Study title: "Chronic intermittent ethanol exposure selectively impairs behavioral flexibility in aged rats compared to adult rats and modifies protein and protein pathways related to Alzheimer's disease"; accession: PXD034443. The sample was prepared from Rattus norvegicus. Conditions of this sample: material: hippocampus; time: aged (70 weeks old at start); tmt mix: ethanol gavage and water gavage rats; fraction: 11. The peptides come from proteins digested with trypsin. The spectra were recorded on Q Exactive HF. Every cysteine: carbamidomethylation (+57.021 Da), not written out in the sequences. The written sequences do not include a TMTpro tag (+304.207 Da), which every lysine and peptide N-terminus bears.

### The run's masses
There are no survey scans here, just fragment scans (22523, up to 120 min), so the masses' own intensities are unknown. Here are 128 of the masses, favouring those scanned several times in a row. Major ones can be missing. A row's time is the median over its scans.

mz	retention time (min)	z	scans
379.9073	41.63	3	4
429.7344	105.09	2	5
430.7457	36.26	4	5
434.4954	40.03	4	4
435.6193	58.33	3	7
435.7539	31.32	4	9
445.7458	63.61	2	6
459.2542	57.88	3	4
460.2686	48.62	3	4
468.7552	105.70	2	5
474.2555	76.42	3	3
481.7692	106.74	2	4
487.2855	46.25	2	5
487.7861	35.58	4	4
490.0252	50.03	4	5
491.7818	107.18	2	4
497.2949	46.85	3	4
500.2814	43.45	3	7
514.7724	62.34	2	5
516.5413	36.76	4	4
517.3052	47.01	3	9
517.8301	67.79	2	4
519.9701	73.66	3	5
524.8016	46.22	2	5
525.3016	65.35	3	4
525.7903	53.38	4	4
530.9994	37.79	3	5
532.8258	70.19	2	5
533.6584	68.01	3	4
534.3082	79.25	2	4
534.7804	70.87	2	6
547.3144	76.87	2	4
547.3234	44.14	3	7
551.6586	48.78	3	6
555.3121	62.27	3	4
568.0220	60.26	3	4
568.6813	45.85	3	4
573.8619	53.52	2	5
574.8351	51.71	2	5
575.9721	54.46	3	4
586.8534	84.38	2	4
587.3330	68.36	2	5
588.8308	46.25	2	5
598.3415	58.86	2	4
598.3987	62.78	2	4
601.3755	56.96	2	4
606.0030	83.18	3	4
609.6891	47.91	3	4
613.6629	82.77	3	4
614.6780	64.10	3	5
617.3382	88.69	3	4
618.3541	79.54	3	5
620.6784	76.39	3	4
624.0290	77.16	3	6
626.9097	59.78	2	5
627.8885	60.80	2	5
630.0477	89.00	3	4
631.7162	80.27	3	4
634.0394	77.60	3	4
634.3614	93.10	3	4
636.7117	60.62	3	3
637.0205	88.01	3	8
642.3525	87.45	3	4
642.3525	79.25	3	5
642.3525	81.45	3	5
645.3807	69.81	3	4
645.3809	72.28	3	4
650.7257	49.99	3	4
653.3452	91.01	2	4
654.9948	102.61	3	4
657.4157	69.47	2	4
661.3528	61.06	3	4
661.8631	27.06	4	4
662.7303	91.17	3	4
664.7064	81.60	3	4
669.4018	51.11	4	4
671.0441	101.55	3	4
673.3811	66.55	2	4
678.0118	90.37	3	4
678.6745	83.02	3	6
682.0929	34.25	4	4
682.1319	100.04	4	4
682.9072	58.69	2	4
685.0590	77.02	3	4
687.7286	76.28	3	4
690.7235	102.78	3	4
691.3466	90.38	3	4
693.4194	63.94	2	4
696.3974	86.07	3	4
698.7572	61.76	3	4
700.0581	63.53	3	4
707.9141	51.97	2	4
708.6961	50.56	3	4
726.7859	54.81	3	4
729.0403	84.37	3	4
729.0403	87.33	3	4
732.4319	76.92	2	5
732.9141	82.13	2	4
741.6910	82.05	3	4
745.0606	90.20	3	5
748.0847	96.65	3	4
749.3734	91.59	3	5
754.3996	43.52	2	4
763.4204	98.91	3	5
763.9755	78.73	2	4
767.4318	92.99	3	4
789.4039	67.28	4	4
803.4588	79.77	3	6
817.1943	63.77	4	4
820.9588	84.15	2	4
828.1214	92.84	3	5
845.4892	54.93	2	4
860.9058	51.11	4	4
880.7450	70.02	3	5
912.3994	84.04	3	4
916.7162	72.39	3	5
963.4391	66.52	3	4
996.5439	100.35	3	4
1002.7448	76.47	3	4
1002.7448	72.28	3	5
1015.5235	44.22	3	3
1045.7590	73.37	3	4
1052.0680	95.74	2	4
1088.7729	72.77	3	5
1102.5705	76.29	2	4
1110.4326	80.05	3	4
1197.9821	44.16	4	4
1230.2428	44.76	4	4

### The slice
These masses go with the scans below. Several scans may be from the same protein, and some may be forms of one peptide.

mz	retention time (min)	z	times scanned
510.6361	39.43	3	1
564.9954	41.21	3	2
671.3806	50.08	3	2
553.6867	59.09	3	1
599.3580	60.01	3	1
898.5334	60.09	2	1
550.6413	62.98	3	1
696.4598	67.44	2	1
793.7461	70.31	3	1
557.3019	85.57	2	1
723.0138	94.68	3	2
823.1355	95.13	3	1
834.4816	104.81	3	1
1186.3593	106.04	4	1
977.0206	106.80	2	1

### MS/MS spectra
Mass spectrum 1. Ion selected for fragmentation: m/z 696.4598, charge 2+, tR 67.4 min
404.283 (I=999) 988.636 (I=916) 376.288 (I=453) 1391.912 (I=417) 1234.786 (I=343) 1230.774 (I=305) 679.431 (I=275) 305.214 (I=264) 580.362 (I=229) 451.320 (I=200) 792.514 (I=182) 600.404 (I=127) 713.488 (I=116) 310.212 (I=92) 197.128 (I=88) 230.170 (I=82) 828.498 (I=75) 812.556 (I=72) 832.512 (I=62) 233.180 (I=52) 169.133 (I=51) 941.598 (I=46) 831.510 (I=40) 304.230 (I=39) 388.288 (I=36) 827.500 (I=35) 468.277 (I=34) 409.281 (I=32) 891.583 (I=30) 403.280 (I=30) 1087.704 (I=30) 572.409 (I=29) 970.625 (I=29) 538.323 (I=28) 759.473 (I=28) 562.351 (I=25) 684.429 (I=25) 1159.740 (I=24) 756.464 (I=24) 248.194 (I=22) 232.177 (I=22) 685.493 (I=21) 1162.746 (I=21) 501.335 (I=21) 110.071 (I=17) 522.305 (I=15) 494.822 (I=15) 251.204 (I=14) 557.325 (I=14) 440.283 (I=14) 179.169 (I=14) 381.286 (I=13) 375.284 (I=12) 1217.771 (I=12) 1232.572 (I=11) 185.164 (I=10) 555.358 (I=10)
Hits:
1. VPVIVEK 0.99
From: Gamma-aminobutyric acid receptor-associated protein (Gabarap, P60517) (or a close relative)
Marked peaks:
  169.133 int(PV-CO)
  197.128 int(PV)
  305.214 whole tag
  310.212 int(PVI)
  376.288 a1+
  404.283 b1+
  409.281 int(PVIV)
  451.320 y1+
  494.822 y6++
  501.335 b2+
  538.323 int(PVIVE)
  562.351 y2-H2O+
  572.409 a3+
  580.362 y2+
  600.404 b3+
  679.431 y3+
  685.493 a4+
  713.488 b4+
  792.514 y4+
  812.556 b5+
  891.583 y5+
  941.598 b6+
  970.625 y6-H2O+
  988.636 y6+
  1391.912 p+

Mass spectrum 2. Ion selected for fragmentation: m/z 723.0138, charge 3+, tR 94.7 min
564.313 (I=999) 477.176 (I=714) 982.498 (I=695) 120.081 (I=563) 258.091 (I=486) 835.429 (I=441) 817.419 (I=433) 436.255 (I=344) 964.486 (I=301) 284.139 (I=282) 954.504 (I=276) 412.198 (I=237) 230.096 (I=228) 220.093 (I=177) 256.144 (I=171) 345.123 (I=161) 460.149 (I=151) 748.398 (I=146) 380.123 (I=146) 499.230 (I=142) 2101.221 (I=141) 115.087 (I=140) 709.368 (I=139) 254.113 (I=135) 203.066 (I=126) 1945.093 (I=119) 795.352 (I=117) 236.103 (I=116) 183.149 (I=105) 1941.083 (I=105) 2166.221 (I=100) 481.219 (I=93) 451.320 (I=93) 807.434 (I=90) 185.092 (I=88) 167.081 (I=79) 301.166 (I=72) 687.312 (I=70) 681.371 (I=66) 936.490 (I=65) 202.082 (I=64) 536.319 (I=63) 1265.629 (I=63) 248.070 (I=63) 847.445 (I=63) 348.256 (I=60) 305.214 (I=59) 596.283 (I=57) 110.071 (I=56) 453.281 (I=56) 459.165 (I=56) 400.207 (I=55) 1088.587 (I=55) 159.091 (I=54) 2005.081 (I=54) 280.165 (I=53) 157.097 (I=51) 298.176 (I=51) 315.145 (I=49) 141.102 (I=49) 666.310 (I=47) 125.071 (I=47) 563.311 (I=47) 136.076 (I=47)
Hits:
1. MQPSSFPWQSPLPCSN 0.99
From: Oxysterol-binding protein (Osbpl6, A6HMH4)
Marked peaks:
  120.081 imm. F
  157.097 int(PS-CO)
  159.091 imm. W
  167.081 int(PS-H2O)
  185.092 int(PS)
  202.082 y2-H2O+
  203.066 y2-NH3+
  220.093 y2+
  230.096 int(PC-CO)
  248.070 int(CS)
  256.144 int(PW-CO)
  258.091 int(PC)
  280.165 int(SPL-H2O)
  284.139 int(PW)
  298.176 int(SPL)
  305.214 whole tag
  315.145 int(WQ)
  345.123 int(PCS)
  380.123 y3+
  412.198 int(PWQ)
  436.255 b1+
  459.165 y4-H2O+
  460.149 y4-NH3+
  477.176 y4+
  499.230 int(PWQS)
  536.319 a2+
  564.313 b2+
  596.283 int(PWQSP)
  687.312 y6+
  709.368 int(PWQSPL)
  748.398 b4+
  807.434 a5+
  817.419 b5-H2O+
  835.429 b5+
  954.504 a6+
  964.486 b6-H2O+
  982.498 b6+
  1265.629 b8+

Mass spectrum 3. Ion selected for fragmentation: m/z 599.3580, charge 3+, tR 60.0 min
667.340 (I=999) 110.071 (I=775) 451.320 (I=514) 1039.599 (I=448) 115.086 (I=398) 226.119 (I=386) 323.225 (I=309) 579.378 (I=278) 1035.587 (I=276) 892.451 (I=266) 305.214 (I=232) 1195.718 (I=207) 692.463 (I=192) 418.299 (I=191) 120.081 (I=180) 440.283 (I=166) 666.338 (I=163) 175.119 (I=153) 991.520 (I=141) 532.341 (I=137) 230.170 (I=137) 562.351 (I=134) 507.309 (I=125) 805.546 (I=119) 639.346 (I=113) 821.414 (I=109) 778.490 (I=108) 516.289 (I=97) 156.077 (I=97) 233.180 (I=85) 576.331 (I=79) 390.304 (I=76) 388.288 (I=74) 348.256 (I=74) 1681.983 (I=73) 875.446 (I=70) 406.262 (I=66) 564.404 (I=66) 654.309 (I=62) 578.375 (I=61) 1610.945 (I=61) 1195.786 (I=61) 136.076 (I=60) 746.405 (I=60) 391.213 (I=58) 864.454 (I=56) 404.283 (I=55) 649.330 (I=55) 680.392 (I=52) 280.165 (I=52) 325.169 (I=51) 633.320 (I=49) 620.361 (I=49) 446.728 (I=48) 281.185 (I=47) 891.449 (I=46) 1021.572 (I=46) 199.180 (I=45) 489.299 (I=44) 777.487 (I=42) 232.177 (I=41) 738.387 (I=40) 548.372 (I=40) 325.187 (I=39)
Hits:
1. TTCPQVLIQK 0.99
From: E3 ubiquitin-protein ligase (Ubr1, D5MTG9)
Marked peaks:
  305.214 whole tag
  325.187 int(PQV)
  406.262 b1+
  451.320 y1+
  489.299 b2-H2O+
  507.309 b2+
  562.351 y2-NH3+
  579.378 y2+
  639.346 a3+
  649.330 b3-H2O+
  667.340 b3+
  692.463 y3+
  805.546 y4+
  864.454 a5+
  892.451 b5+
  991.520 b6+

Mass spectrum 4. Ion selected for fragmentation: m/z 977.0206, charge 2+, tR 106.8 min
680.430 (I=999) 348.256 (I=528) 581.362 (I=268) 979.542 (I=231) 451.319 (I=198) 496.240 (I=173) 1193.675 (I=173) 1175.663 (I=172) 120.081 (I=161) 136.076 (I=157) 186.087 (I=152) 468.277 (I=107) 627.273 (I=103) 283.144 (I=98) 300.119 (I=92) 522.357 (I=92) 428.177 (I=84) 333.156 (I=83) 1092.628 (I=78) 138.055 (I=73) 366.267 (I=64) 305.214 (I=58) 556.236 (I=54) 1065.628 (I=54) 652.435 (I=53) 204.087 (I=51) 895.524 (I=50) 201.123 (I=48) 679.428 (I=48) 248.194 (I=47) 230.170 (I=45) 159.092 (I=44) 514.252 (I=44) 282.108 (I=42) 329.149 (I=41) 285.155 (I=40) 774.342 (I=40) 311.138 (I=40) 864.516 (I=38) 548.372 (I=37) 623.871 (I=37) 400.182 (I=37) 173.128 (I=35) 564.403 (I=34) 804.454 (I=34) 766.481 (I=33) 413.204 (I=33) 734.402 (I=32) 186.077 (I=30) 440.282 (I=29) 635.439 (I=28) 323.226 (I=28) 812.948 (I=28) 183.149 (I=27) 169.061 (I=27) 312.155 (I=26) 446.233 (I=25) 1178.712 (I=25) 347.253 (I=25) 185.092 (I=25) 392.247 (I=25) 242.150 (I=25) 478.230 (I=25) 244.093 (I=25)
Hits:
1. YLVPSDLTVGQFYF 0.99
From: Gamma-aminobutyric acid receptor-associated protein (Gabarap, P60517) (or a close relative)
Marked peaks:
  120.081 imm. F
  136.076 imm. Y
  173.128 int(TV-CO)
  185.092 int(PS)
  186.087 int(GQ)
  201.123 int(TV)
  282.108 int(PSD-H2O)
  285.155 int(VGQ)
  300.119 int(PSD)
  305.214 whole tag
  311.138 y2-H2O+
  329.149 y2+
  333.156 int(GQF)
  413.204 int(PSDL)
  440.282 a1+
  468.277 b1+
  514.252 int(PSDLT)
  581.362 b2+
  652.435 a3+
  680.430 b3+
  864.516 b5+
  979.542 b6+
  1092.628 b7+
  1175.663 b8-H2O+
  1193.675 b8+

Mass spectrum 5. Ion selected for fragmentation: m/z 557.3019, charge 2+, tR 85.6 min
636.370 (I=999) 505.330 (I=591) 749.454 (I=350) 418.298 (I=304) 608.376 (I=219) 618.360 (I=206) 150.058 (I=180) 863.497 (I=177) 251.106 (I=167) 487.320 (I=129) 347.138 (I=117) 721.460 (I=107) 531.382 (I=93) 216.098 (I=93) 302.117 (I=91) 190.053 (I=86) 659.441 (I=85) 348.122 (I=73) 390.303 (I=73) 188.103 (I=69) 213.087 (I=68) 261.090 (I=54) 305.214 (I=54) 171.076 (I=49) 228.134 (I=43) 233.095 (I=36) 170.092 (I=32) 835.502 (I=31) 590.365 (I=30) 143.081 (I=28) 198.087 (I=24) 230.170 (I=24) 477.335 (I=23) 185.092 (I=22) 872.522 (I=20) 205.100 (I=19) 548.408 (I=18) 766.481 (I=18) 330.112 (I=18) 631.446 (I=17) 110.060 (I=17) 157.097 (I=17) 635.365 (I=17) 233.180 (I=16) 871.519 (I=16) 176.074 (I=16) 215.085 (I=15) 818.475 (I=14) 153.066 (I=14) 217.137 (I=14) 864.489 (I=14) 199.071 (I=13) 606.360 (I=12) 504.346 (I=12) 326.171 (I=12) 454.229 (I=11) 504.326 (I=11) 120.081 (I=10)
Hits:
1. LSMINTM 0.99
From: Endophilin-A1 (Sh3gl2, O35179)
Marked peaks:
  150.058 y1+
  188.103 int(NT-CO)
  198.087 int(NT-H2O)
  216.098 int(NT)
  228.134 int(IN)
  233.095 y2-H2O+
  251.106 y2+
  305.214 whole tag
  347.138 y3-H2O+
  348.122 y3-NH3+
  390.303 a1+
  418.298 b1+
  477.335 a2+
  487.320 b2-H2O+
  505.330 b2+
  608.376 a3+
  618.360 b3-H2O+
  636.370 b3+
  721.460 a4+
  749.454 b4+
  835.502 a5+
  863.497 b5+

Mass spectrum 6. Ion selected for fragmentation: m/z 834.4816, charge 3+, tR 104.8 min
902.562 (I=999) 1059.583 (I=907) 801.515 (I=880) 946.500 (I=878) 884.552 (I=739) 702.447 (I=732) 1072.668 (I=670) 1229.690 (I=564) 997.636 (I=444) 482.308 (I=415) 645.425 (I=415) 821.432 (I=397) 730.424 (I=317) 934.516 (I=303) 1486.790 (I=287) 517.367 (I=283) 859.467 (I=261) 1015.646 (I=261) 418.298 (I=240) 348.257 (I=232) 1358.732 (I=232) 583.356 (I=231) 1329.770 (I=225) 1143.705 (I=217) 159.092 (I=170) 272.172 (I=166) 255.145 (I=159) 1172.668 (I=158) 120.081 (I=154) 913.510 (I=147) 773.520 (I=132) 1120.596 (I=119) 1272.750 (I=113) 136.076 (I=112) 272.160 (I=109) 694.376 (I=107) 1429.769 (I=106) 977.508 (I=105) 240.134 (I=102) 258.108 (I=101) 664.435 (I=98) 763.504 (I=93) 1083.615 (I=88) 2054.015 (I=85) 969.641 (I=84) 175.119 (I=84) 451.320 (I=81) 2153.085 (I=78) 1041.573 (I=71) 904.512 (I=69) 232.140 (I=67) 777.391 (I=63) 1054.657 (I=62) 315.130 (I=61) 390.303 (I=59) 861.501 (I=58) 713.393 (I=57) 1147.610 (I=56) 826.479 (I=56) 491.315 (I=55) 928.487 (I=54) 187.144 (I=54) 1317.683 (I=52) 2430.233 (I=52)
Hits:
1. IVQGVTLGAEGIISEFTPLPR 0.99
From: Mitochondrial outer membrane protein SLC25A46 (Slc25a46, Q5EB62)
Marked peaks:
  120.081 imm. F
  175.119 y1+
  255.145 y2-NH3+
  258.108 int(GAE)
  272.160 int(TLG)
  272.172 y2+
  315.130 int(GAEG)
  390.303 a1+
  418.298 b1+
  482.308 y4+
  517.367 b2+
  583.356 y5+
  645.425 b3+
  702.447 b4+
  713.393 y6-NH3+
  730.424 y6+
  773.520 a5+
  801.515 b5+
  859.467 y7+
  884.552 b6-H2O+
  902.562 b6+
  928.487 y8-H2O+
  946.500 y8+
  997.636 b7-H2O+
  1015.646 b7+
  1041.573 y9-H2O+
  1054.657 b8-H2O+
  1059.583 y9+
  1072.668 b8+
  1143.705 b9+
  1172.668 y10+
  1229.690 y11+
  1272.750 b10+
  1329.770 b11+
  1358.732 y12+
  1429.769 y13+
  1486.790 y14+

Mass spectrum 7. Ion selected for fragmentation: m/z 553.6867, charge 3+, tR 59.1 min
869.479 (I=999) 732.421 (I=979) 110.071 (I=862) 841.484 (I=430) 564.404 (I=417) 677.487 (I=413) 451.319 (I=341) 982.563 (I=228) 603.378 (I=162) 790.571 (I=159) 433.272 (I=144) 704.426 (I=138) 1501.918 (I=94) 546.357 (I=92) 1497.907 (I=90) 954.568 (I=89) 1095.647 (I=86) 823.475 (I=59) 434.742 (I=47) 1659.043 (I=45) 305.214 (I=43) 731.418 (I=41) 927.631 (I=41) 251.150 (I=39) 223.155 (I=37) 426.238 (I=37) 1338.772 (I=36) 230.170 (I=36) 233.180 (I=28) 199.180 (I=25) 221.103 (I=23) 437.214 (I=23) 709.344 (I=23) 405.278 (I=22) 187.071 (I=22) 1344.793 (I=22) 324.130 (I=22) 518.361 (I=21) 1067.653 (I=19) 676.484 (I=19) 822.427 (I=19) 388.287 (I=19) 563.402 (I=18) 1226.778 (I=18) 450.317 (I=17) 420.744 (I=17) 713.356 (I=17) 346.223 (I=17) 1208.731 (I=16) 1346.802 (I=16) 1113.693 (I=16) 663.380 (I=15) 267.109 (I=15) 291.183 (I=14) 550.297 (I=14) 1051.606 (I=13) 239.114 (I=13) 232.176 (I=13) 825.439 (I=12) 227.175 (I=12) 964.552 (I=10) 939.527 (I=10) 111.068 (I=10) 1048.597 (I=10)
Hits:
1. QIGEHLLLK 0.99
From: Mitochondrial outer membrane protein SLC25A46 (Slc25a46, Q5EB62)
Marked peaks:
  110.071 imm. H
  187.071 int(GE)
  199.180 int(LL-CO)
  223.155 int(HL-CO)
  227.175 int(LL)
  239.114 int(EH-CO)
  251.150 int(HL)
  267.109 int(EH)
  305.214 whole tag
  324.130 int(GEH)
  405.278 a1+
  426.238 b5-H2O++
  433.272 b1+
  437.214 int(IGEH)
  451.319 y1+
  518.361 a2+
  546.357 b2+
  564.404 y2+
  603.378 b3+
  677.487 y3+
  704.426 a4+
  732.421 b4+
  790.571 y4+
  841.484 a5+
  869.479 b5+
  927.631 y5+
  954.568 a6+
  964.552 b6-H2O+
  982.563 b6+
  1067.653 a7+
  1095.647 b7+
  1113.693 y7+
  1208.731 b8+
  1226.778 y8+
  1659.043 p+

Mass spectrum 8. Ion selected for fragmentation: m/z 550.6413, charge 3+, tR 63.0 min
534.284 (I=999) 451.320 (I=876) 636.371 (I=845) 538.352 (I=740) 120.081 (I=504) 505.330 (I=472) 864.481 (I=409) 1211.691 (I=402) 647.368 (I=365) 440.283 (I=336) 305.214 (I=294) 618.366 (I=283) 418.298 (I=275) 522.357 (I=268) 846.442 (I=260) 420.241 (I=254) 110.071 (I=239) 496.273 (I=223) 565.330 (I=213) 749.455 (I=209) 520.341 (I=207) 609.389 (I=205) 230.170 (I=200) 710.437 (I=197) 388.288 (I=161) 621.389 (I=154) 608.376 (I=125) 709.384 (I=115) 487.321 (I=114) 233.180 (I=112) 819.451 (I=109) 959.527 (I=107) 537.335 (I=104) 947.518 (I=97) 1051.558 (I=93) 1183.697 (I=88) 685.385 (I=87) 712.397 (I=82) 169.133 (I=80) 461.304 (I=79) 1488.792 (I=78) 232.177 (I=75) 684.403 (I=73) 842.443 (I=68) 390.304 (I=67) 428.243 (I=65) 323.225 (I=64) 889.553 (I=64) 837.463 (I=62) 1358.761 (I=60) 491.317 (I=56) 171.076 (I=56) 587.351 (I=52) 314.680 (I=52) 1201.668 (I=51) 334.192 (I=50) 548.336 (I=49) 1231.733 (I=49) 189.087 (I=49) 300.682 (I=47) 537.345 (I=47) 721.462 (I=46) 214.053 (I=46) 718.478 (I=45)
Compared with scan 5, the neutral mass is about 536.31 Da heavier. The peaks in common include scan 5's b1+, b2+, b3+ and b4+.
Hits:
1. LSMIN[+0.9840]TM[+15.9949]SK 0.99
From: Endophilin-A1 (Sh3gl2, O35179)
Marked peaks:
  305.214 whole tag
  334.192 y3-H2O++
  390.304 a1+
  418.298 b1+
  451.320 y1+
  487.321 b2-H2O+
  505.330 b2+
  520.341 y2-H2O+
  538.352 y2+
  608.376 a3+
  618.366 b3-H2O+
  621.389 y3-CH4SO+
  636.371 b3+
  685.385 y3+
  721.462 a4+
  749.455 b4+
  837.463 y5-CH4SO+
  864.481 b5+
  947.518 b6-H2O+

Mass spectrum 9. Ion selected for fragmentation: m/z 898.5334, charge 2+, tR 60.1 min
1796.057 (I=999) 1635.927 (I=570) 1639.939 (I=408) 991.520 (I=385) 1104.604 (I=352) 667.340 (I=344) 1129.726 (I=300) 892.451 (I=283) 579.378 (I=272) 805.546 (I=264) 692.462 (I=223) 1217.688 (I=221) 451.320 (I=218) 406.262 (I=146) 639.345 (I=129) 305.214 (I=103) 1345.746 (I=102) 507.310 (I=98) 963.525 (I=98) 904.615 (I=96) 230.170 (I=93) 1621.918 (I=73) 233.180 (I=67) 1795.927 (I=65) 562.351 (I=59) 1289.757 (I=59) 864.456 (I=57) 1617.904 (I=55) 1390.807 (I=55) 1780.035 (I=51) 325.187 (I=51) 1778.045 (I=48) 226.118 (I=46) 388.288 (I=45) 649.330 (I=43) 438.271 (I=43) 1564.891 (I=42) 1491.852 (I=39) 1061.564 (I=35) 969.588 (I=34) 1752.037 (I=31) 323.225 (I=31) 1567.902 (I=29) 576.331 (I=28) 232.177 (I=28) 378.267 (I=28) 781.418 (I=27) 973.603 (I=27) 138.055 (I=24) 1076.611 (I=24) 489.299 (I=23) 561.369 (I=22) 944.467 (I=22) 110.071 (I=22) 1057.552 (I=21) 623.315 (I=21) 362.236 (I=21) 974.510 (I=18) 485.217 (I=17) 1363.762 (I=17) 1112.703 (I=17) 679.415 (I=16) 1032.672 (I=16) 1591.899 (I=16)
The same neutral mass as scan 3, in a different charge state and at about the same time. Recurring here: that scan's b2+, b3+, b5+, b6+, y1+, y2+, y3+ and y4+.
Hits:
1. TTCPQVLIQK 0.99
From: E3 ubiquitin-protein ligase (Ubr1, D5MTG9)
Marked peaks:
  226.118 int(PQ)
  305.214 whole tag
  325.187 int(PQV)
  378.267 a1+
  406.262 b1+
  438.271 int(PQVL)
  451.320 y1+
  485.217 int(CPQV)
  489.299 b2-H2O+
  507.310 b2+
  561.369 y2-H2O+
  562.351 y2-NH3+
  579.378 y2+
  639.345 a3+
  649.330 b3-H2O+
  667.340 b3+
  679.415 int(PQVLIQ)
  692.462 y3+
  805.546 y4+
  864.456 a5+
  892.451 b5+
  904.615 y5+
  963.525 a6+
  991.520 b6+
  1032.672 y6+
  1076.611 a7+
  1104.604 b7+
  1112.703 y7-NH3+
  1129.726 y7+
  1217.688 b8+
  1289.757 y8+
  1345.746 b9+
  1390.807 y9+
  1796.057 p+

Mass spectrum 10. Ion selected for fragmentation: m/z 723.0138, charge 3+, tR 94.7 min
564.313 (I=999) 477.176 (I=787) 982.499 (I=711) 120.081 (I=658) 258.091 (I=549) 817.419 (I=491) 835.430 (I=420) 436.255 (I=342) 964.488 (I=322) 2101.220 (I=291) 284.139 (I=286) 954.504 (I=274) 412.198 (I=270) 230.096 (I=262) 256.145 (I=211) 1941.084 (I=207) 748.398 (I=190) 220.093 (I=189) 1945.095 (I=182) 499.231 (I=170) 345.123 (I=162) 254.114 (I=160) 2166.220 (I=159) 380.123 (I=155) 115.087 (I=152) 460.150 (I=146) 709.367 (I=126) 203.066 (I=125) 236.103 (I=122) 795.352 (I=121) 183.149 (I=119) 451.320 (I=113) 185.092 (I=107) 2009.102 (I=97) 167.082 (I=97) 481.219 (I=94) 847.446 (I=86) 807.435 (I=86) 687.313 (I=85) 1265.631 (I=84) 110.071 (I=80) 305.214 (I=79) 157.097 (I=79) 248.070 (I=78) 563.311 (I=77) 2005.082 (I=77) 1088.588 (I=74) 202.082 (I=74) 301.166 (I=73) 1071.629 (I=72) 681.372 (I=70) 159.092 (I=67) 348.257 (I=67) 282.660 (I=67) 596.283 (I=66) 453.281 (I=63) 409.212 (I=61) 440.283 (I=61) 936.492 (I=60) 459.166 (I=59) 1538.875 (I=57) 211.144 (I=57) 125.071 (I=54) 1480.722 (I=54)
The same precursor as scan 2 and at about the same time. The peaks in common include scan 2's b4+, b5+, b6+, b8+, y2+, y3+, y4+ and y6+.
Hits:
1. MQPSSFPWQSPLPCSN 0.99
From: Oxysterol-binding protein (Osbpl6, A6HMH4)
Marked peaks:
  120.081 imm. F
  157.097 int(PS-CO)
  159.092 imm. W
  167.082 int(PS-H2O)
  183.149 int(PL-CO)
  185.092 int(PS)
  202.082 y2-H2O+
  203.066 y2-NH3+
  211.144 int(PL)
  220.093 y2+
  230.096 int(PC-CO)
  248.070 int(CS)
  256.145 int(PW-CO)
  258.091 int(PC)
  284.139 int(PW)
  305.214 whole tag
  345.123 int(PCS)
  380.123 y3+
  412.198 int(PWQ)
  436.255 b1+
  459.166 y4-H2O+
  460.150 y4-NH3+
  477.176 y4+
  499.231 int(PWQS)
  564.313 b2+
  596.283 int(PWQSP)
  687.313 y6+
  709.367 int(PWQSPL)
  748.398 b4+
  807.435 a5+
  817.419 b5-H2O+
  835.430 b5+
  954.504 a6+
  964.488 b6-H2O+
  982.499 b6+
  1265.631 b8+
  1480.722 b10+

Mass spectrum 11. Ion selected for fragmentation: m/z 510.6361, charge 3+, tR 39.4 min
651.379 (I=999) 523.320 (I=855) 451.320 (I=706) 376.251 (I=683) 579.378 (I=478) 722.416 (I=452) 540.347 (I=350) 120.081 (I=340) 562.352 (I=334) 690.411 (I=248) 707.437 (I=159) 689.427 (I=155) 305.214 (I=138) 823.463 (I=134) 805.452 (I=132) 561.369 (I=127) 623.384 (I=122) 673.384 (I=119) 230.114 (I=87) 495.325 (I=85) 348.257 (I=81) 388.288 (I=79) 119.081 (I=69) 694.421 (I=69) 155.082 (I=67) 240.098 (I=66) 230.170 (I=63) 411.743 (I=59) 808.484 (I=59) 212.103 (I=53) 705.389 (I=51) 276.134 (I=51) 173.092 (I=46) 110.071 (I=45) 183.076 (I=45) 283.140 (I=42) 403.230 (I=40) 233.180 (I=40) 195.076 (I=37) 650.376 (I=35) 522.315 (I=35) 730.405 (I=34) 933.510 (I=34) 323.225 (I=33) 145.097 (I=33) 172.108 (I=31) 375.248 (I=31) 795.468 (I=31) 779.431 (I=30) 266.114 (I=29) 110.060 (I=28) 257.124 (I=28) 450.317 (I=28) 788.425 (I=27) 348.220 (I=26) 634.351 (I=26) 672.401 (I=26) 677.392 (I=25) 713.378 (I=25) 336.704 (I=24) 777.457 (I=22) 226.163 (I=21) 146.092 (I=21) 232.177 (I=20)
Hits:
1. AFQATQQK 0.99
From: Histone-lysine N-methyltransferase SETD7 (Setd7, A0A8I6A0F7)
Marked peaks:
  120.081 imm. F
  145.097 int(AT-CO)
  155.082 int(AT-H2O)
  173.092 int(AT)
  212.103 int(TQ-H2O)
  226.163 y1++
  230.114 int(TQ)
  257.124 int(QQ)
  276.134 int(FQ)
  305.214 whole tag
  348.257 a1+
  376.251 b1+
  451.320 y1+
  495.325 a2+
  523.320 b2+
  561.369 y2-H2O+
  562.352 y2-NH3+
  579.378 y2+
  623.384 a3+
  634.351 b3-NH3+
  651.379 b3+
  689.427 y3-H2O+
  690.411 y3-NH3+
  694.421 a4+
  705.389 b4-NH3+
  707.437 y3+
  722.416 b4+
  795.468 a5+
  805.452 b5-H2O+
  808.484 y4+
  823.463 b5+
  933.510 b6-H2O+

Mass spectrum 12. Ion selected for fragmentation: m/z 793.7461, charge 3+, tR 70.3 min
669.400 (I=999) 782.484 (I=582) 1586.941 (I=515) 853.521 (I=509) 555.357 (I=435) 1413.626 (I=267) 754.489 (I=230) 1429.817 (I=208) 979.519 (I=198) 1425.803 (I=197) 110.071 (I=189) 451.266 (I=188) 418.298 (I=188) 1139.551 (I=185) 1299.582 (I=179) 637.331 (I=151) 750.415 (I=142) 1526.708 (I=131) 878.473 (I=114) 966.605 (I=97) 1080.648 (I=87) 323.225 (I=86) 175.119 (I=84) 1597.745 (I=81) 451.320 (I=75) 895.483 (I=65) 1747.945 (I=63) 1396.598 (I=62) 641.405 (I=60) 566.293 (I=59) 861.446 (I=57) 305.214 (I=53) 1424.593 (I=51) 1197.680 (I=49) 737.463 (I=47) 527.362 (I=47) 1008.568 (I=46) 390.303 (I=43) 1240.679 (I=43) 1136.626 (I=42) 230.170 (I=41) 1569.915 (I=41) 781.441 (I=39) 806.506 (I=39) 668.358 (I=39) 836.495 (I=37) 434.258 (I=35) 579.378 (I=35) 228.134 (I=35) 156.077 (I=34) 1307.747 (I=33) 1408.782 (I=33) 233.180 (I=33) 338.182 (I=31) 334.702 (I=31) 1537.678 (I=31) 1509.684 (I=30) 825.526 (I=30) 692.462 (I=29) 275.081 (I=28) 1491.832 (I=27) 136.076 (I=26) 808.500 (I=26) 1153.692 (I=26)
Hits:
1. IHNLALNCCTQLADLYR 0.99
From: SEC24 homolog C, COPII coat complex component (Sec24c, A0A0G2K626)
Marked peaks:
  110.071 imm. H
  136.076 imm. Y
  175.119 y1+
  228.134 int(NL)
  275.081 int(NC)
  305.214 whole tag
  338.182 y2+
  390.303 a1+
  418.298 b1+
  451.266 y3+
  527.362 a2+
  555.357 b2+
  566.293 y4+
  637.331 y5+
  641.405 a3+
  669.400 b3+
  750.415 y6+
  754.489 a4+
  782.484 b4+
  825.526 a5+
  836.495 b5-NH3+
  853.521 b5+
  861.446 y7-NH3+
  878.473 y7+
  966.605 b6+
  979.519 y8+
  1080.648 b7+
  1139.551 y9+
  1240.679 b8+
  1299.582 y10+
  1396.598 y11-NH3+
  1413.626 y11+
  1509.684 y12-NH3+
  1526.708 y12+
  1597.745 y13+

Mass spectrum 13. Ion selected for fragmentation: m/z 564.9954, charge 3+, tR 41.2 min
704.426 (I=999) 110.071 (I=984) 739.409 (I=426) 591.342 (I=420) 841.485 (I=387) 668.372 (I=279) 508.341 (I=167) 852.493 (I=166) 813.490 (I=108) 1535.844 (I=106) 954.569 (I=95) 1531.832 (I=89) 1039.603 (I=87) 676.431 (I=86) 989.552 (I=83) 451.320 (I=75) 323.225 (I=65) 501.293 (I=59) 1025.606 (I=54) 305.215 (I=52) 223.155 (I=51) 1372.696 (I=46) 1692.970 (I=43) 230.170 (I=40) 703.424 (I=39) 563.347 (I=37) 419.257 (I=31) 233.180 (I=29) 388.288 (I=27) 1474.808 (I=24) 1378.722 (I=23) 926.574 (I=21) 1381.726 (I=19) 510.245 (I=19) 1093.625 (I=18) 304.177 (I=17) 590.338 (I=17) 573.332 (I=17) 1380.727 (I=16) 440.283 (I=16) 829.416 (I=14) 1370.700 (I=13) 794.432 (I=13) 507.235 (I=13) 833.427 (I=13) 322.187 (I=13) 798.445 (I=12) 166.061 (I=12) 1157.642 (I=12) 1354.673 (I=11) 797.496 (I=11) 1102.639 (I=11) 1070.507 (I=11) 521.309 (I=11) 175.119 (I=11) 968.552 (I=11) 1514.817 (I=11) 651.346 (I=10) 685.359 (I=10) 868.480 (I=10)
Hits:
1. NTALHLACGK 0.99
From: Ankyrin repeat domain 28 (Ankrd28, A0A8I6APS9)
Marked peaks:
  110.071 imm. H
  305.215 whole tag
  322.187 int(ALH)
  419.257 b1+
  451.320 y1+
  508.341 y2+
  563.347 a3+
  573.332 b3-H2O+
  591.342 b3+
  651.346 y3-NH3+
  668.372 y3+
  676.431 a4+
  704.426 b4+
  739.409 y4+
  813.490 a5+
  841.485 b5+
  852.493 y5+
  926.574 a6+
  954.569 b6+
  989.552 y6+
  1025.606 b7+
  1102.639 y7+
  1692.970 p+

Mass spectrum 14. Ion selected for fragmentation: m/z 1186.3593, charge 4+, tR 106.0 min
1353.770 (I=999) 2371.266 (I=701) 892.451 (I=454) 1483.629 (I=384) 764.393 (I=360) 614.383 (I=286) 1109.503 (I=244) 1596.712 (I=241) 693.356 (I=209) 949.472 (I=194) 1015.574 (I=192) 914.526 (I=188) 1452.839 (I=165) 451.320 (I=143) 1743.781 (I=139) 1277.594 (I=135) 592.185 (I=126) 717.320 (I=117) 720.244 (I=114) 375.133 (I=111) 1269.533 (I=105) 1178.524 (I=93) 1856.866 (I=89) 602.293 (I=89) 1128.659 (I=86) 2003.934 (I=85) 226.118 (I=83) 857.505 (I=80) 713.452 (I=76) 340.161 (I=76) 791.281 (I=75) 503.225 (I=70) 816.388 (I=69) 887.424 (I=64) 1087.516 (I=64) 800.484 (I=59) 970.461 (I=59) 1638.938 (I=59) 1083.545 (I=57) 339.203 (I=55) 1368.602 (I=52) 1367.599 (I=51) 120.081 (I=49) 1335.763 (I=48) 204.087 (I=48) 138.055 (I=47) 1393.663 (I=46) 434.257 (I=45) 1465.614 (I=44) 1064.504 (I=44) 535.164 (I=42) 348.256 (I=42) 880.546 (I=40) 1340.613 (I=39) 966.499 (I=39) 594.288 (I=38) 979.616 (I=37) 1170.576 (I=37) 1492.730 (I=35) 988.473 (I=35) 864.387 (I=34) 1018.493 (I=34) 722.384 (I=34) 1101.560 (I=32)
Hits:
1. ECVAQGCCVDLFLFPNQYVDVATLSVVPQLTGGSVYK 0.99
From: SEC24 homolog C, COPII coat complex component (Sec24c, A0A0G2K626)
Marked peaks:
  120.081 imm. F
  226.118 int(PQ)
  339.203 int(PQL)
  340.161 int(PNQ)
  375.133 int(CVD)
  434.257 b1+
  451.320 y1+
  503.225 int(PNQY)
  535.164 int(CCVD)
  594.288 b2+
  602.293 int(PNQYV)
  614.383 y2+
  693.356 b3+
  713.452 y3+
  717.320 int(PNQYVD)
  764.393 b4+
  800.484 y4+
  857.505 y5+
  892.451 b5+
  914.526 y6+
  949.472 b6+
  1015.574 y7+
  1109.503 b7+
  1128.659 y8+
  1269.533 b8+
  1335.763 y10-H2O+
  1340.613 a9+
  1353.770 y10+
  1368.602 b9+
  1452.839 y11+
  1465.614 b10-H2O+
  1483.629 b10+
  1596.712 b11+
  1638.938 y13+
  1743.781 b12+
  1856.866 b13+
  2003.934 b14+

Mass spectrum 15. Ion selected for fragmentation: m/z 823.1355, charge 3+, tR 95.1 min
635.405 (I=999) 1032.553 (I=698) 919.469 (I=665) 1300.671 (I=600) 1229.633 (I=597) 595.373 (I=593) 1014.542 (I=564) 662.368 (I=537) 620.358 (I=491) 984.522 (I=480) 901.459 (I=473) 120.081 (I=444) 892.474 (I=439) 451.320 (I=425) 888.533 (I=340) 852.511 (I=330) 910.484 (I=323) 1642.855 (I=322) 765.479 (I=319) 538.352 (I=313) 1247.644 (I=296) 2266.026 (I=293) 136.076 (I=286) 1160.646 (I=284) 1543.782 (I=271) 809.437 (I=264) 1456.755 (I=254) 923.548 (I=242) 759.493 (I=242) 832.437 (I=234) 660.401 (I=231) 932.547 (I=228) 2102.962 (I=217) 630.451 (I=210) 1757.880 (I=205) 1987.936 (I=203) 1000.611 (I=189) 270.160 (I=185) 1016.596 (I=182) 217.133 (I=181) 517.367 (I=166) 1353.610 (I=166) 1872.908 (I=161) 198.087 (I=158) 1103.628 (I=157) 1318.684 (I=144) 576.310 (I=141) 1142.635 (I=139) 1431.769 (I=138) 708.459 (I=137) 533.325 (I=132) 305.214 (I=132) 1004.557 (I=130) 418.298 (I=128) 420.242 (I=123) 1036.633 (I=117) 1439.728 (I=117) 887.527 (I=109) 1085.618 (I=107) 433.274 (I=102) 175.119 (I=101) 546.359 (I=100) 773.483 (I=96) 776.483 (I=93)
Hits:
1. SIDPDSIQSALLASGLGSK 0.99
From: Protein strawberry notch homolog 1 (Sbno1, F1LS26)
Marked peaks:
  305.214 whole tag
  451.320 y1+
  538.352 y2+
  595.373 y3+
  620.358 b3+
  708.459 y4+
  765.479 y5+
  832.437 b5+
  852.511 y6+
  901.459 b6-H2O+
  919.469 b6+
  923.548 y7+
  1004.557 a7+
  1014.542 b7-H2O+
  1032.553 b7+
  1036.633 y8+
  1229.633 b9-H2O+
  1247.644 b9+
  1300.671 b10-H2O+
  1318.684 b10+
  1431.769 b11+
Likely also present: DLEFTIYDDDDVSPFLDGLEERPQR [z=4] - y1+ 175.119, b2+ 533.325, b3+ 662.368, b4+ 809.437, b5+ 910.484, y8+ 984.522, y12+ 1456.755, y13+ 1543.782, y14+ 1642.855, y15+ 1757.880, y16+ 1872.908, y17+ 1987.936, y18+ 2102.962, y19+ 2266.026

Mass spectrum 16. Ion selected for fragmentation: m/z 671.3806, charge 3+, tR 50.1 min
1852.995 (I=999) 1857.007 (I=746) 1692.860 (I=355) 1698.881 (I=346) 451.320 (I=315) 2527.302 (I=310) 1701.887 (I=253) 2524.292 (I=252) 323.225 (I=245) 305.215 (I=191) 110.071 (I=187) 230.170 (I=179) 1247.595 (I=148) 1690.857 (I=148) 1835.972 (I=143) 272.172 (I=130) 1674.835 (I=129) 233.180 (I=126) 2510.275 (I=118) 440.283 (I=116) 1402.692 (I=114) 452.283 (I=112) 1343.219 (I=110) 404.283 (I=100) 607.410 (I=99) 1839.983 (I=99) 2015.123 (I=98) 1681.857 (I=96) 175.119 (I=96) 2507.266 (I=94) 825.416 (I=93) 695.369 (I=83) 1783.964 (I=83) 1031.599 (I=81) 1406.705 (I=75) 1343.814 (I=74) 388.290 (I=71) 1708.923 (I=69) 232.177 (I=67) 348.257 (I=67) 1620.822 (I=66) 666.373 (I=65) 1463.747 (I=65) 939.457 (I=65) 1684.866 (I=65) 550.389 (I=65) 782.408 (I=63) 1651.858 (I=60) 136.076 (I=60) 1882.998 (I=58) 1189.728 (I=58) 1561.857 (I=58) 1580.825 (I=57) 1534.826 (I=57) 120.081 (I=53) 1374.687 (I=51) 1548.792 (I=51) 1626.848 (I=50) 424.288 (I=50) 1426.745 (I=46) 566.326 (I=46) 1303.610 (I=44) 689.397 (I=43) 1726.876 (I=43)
Hits: no reliable match

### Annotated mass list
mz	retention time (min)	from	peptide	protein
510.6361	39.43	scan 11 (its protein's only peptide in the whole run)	AFQATQQK	Setd7 (rests on one peptide)
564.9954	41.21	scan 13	NTALHLACGK	Ankrd28
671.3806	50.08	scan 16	unassigned	-
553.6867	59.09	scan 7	QIGEHLLLK	Slc25a46
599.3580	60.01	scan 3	TTCPQVLIQK	Ubr1
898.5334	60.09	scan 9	TTCPQVLIQK	Ubr1
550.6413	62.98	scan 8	LSMIN[+0.9840]TM[+15.9949]SK	Sh3gl2
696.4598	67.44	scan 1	VPVIVEK	Gabarap (or a close relative)
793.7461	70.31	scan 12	IHNLALNCCTQLADLYR	Sec24c
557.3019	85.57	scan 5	LSMINTM	Sh3gl2
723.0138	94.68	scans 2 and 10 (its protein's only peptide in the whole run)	MQPSSFPWQSPLPCSN	Osbpl6 (rests on one peptide)
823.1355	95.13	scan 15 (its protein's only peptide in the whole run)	SIDPDSIQSALLASGLGSK	Sbno1 (rests on one peptide)
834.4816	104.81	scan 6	IVQGVTLGAEGIISEFTPLPR	Slc25a46
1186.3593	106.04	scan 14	ECVAQGCCVDLFLFPNQYVDVATLSVVPQLTGGSVYK	Sec24c
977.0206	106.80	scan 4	YLVPSDLTVGQFYF	Gabarap (or a close relative)

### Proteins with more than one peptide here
- Scans 1 and 4: 2 peptides of Gamma-aminobutyric acid receptor-associated protein (Gabarap, P60517). These scans cover residues 29-35 and 49-62 of its 117 residues. Each could also come from a close relative.
- Scans 5 and 8: 2 peptides of Endophilin-A1 (Sh3gl2, O35179). These scans cover residues 68-76 of its 352 residues.
- Scans 6 and 7: 2 peptides of Mitochondrial outer membrane protein SLC25A46 (Slc25a46, Q5EB62). These scans cover residues 168-188 and 198-206 of its 418 residues.
- Scans 12 and 14: 2 peptides of SEC24 homolog C, COPII coat complex component (Sec24c, A0A0G2K626). These scans cover residues 710-746 and 848-864 of its 1118 residues.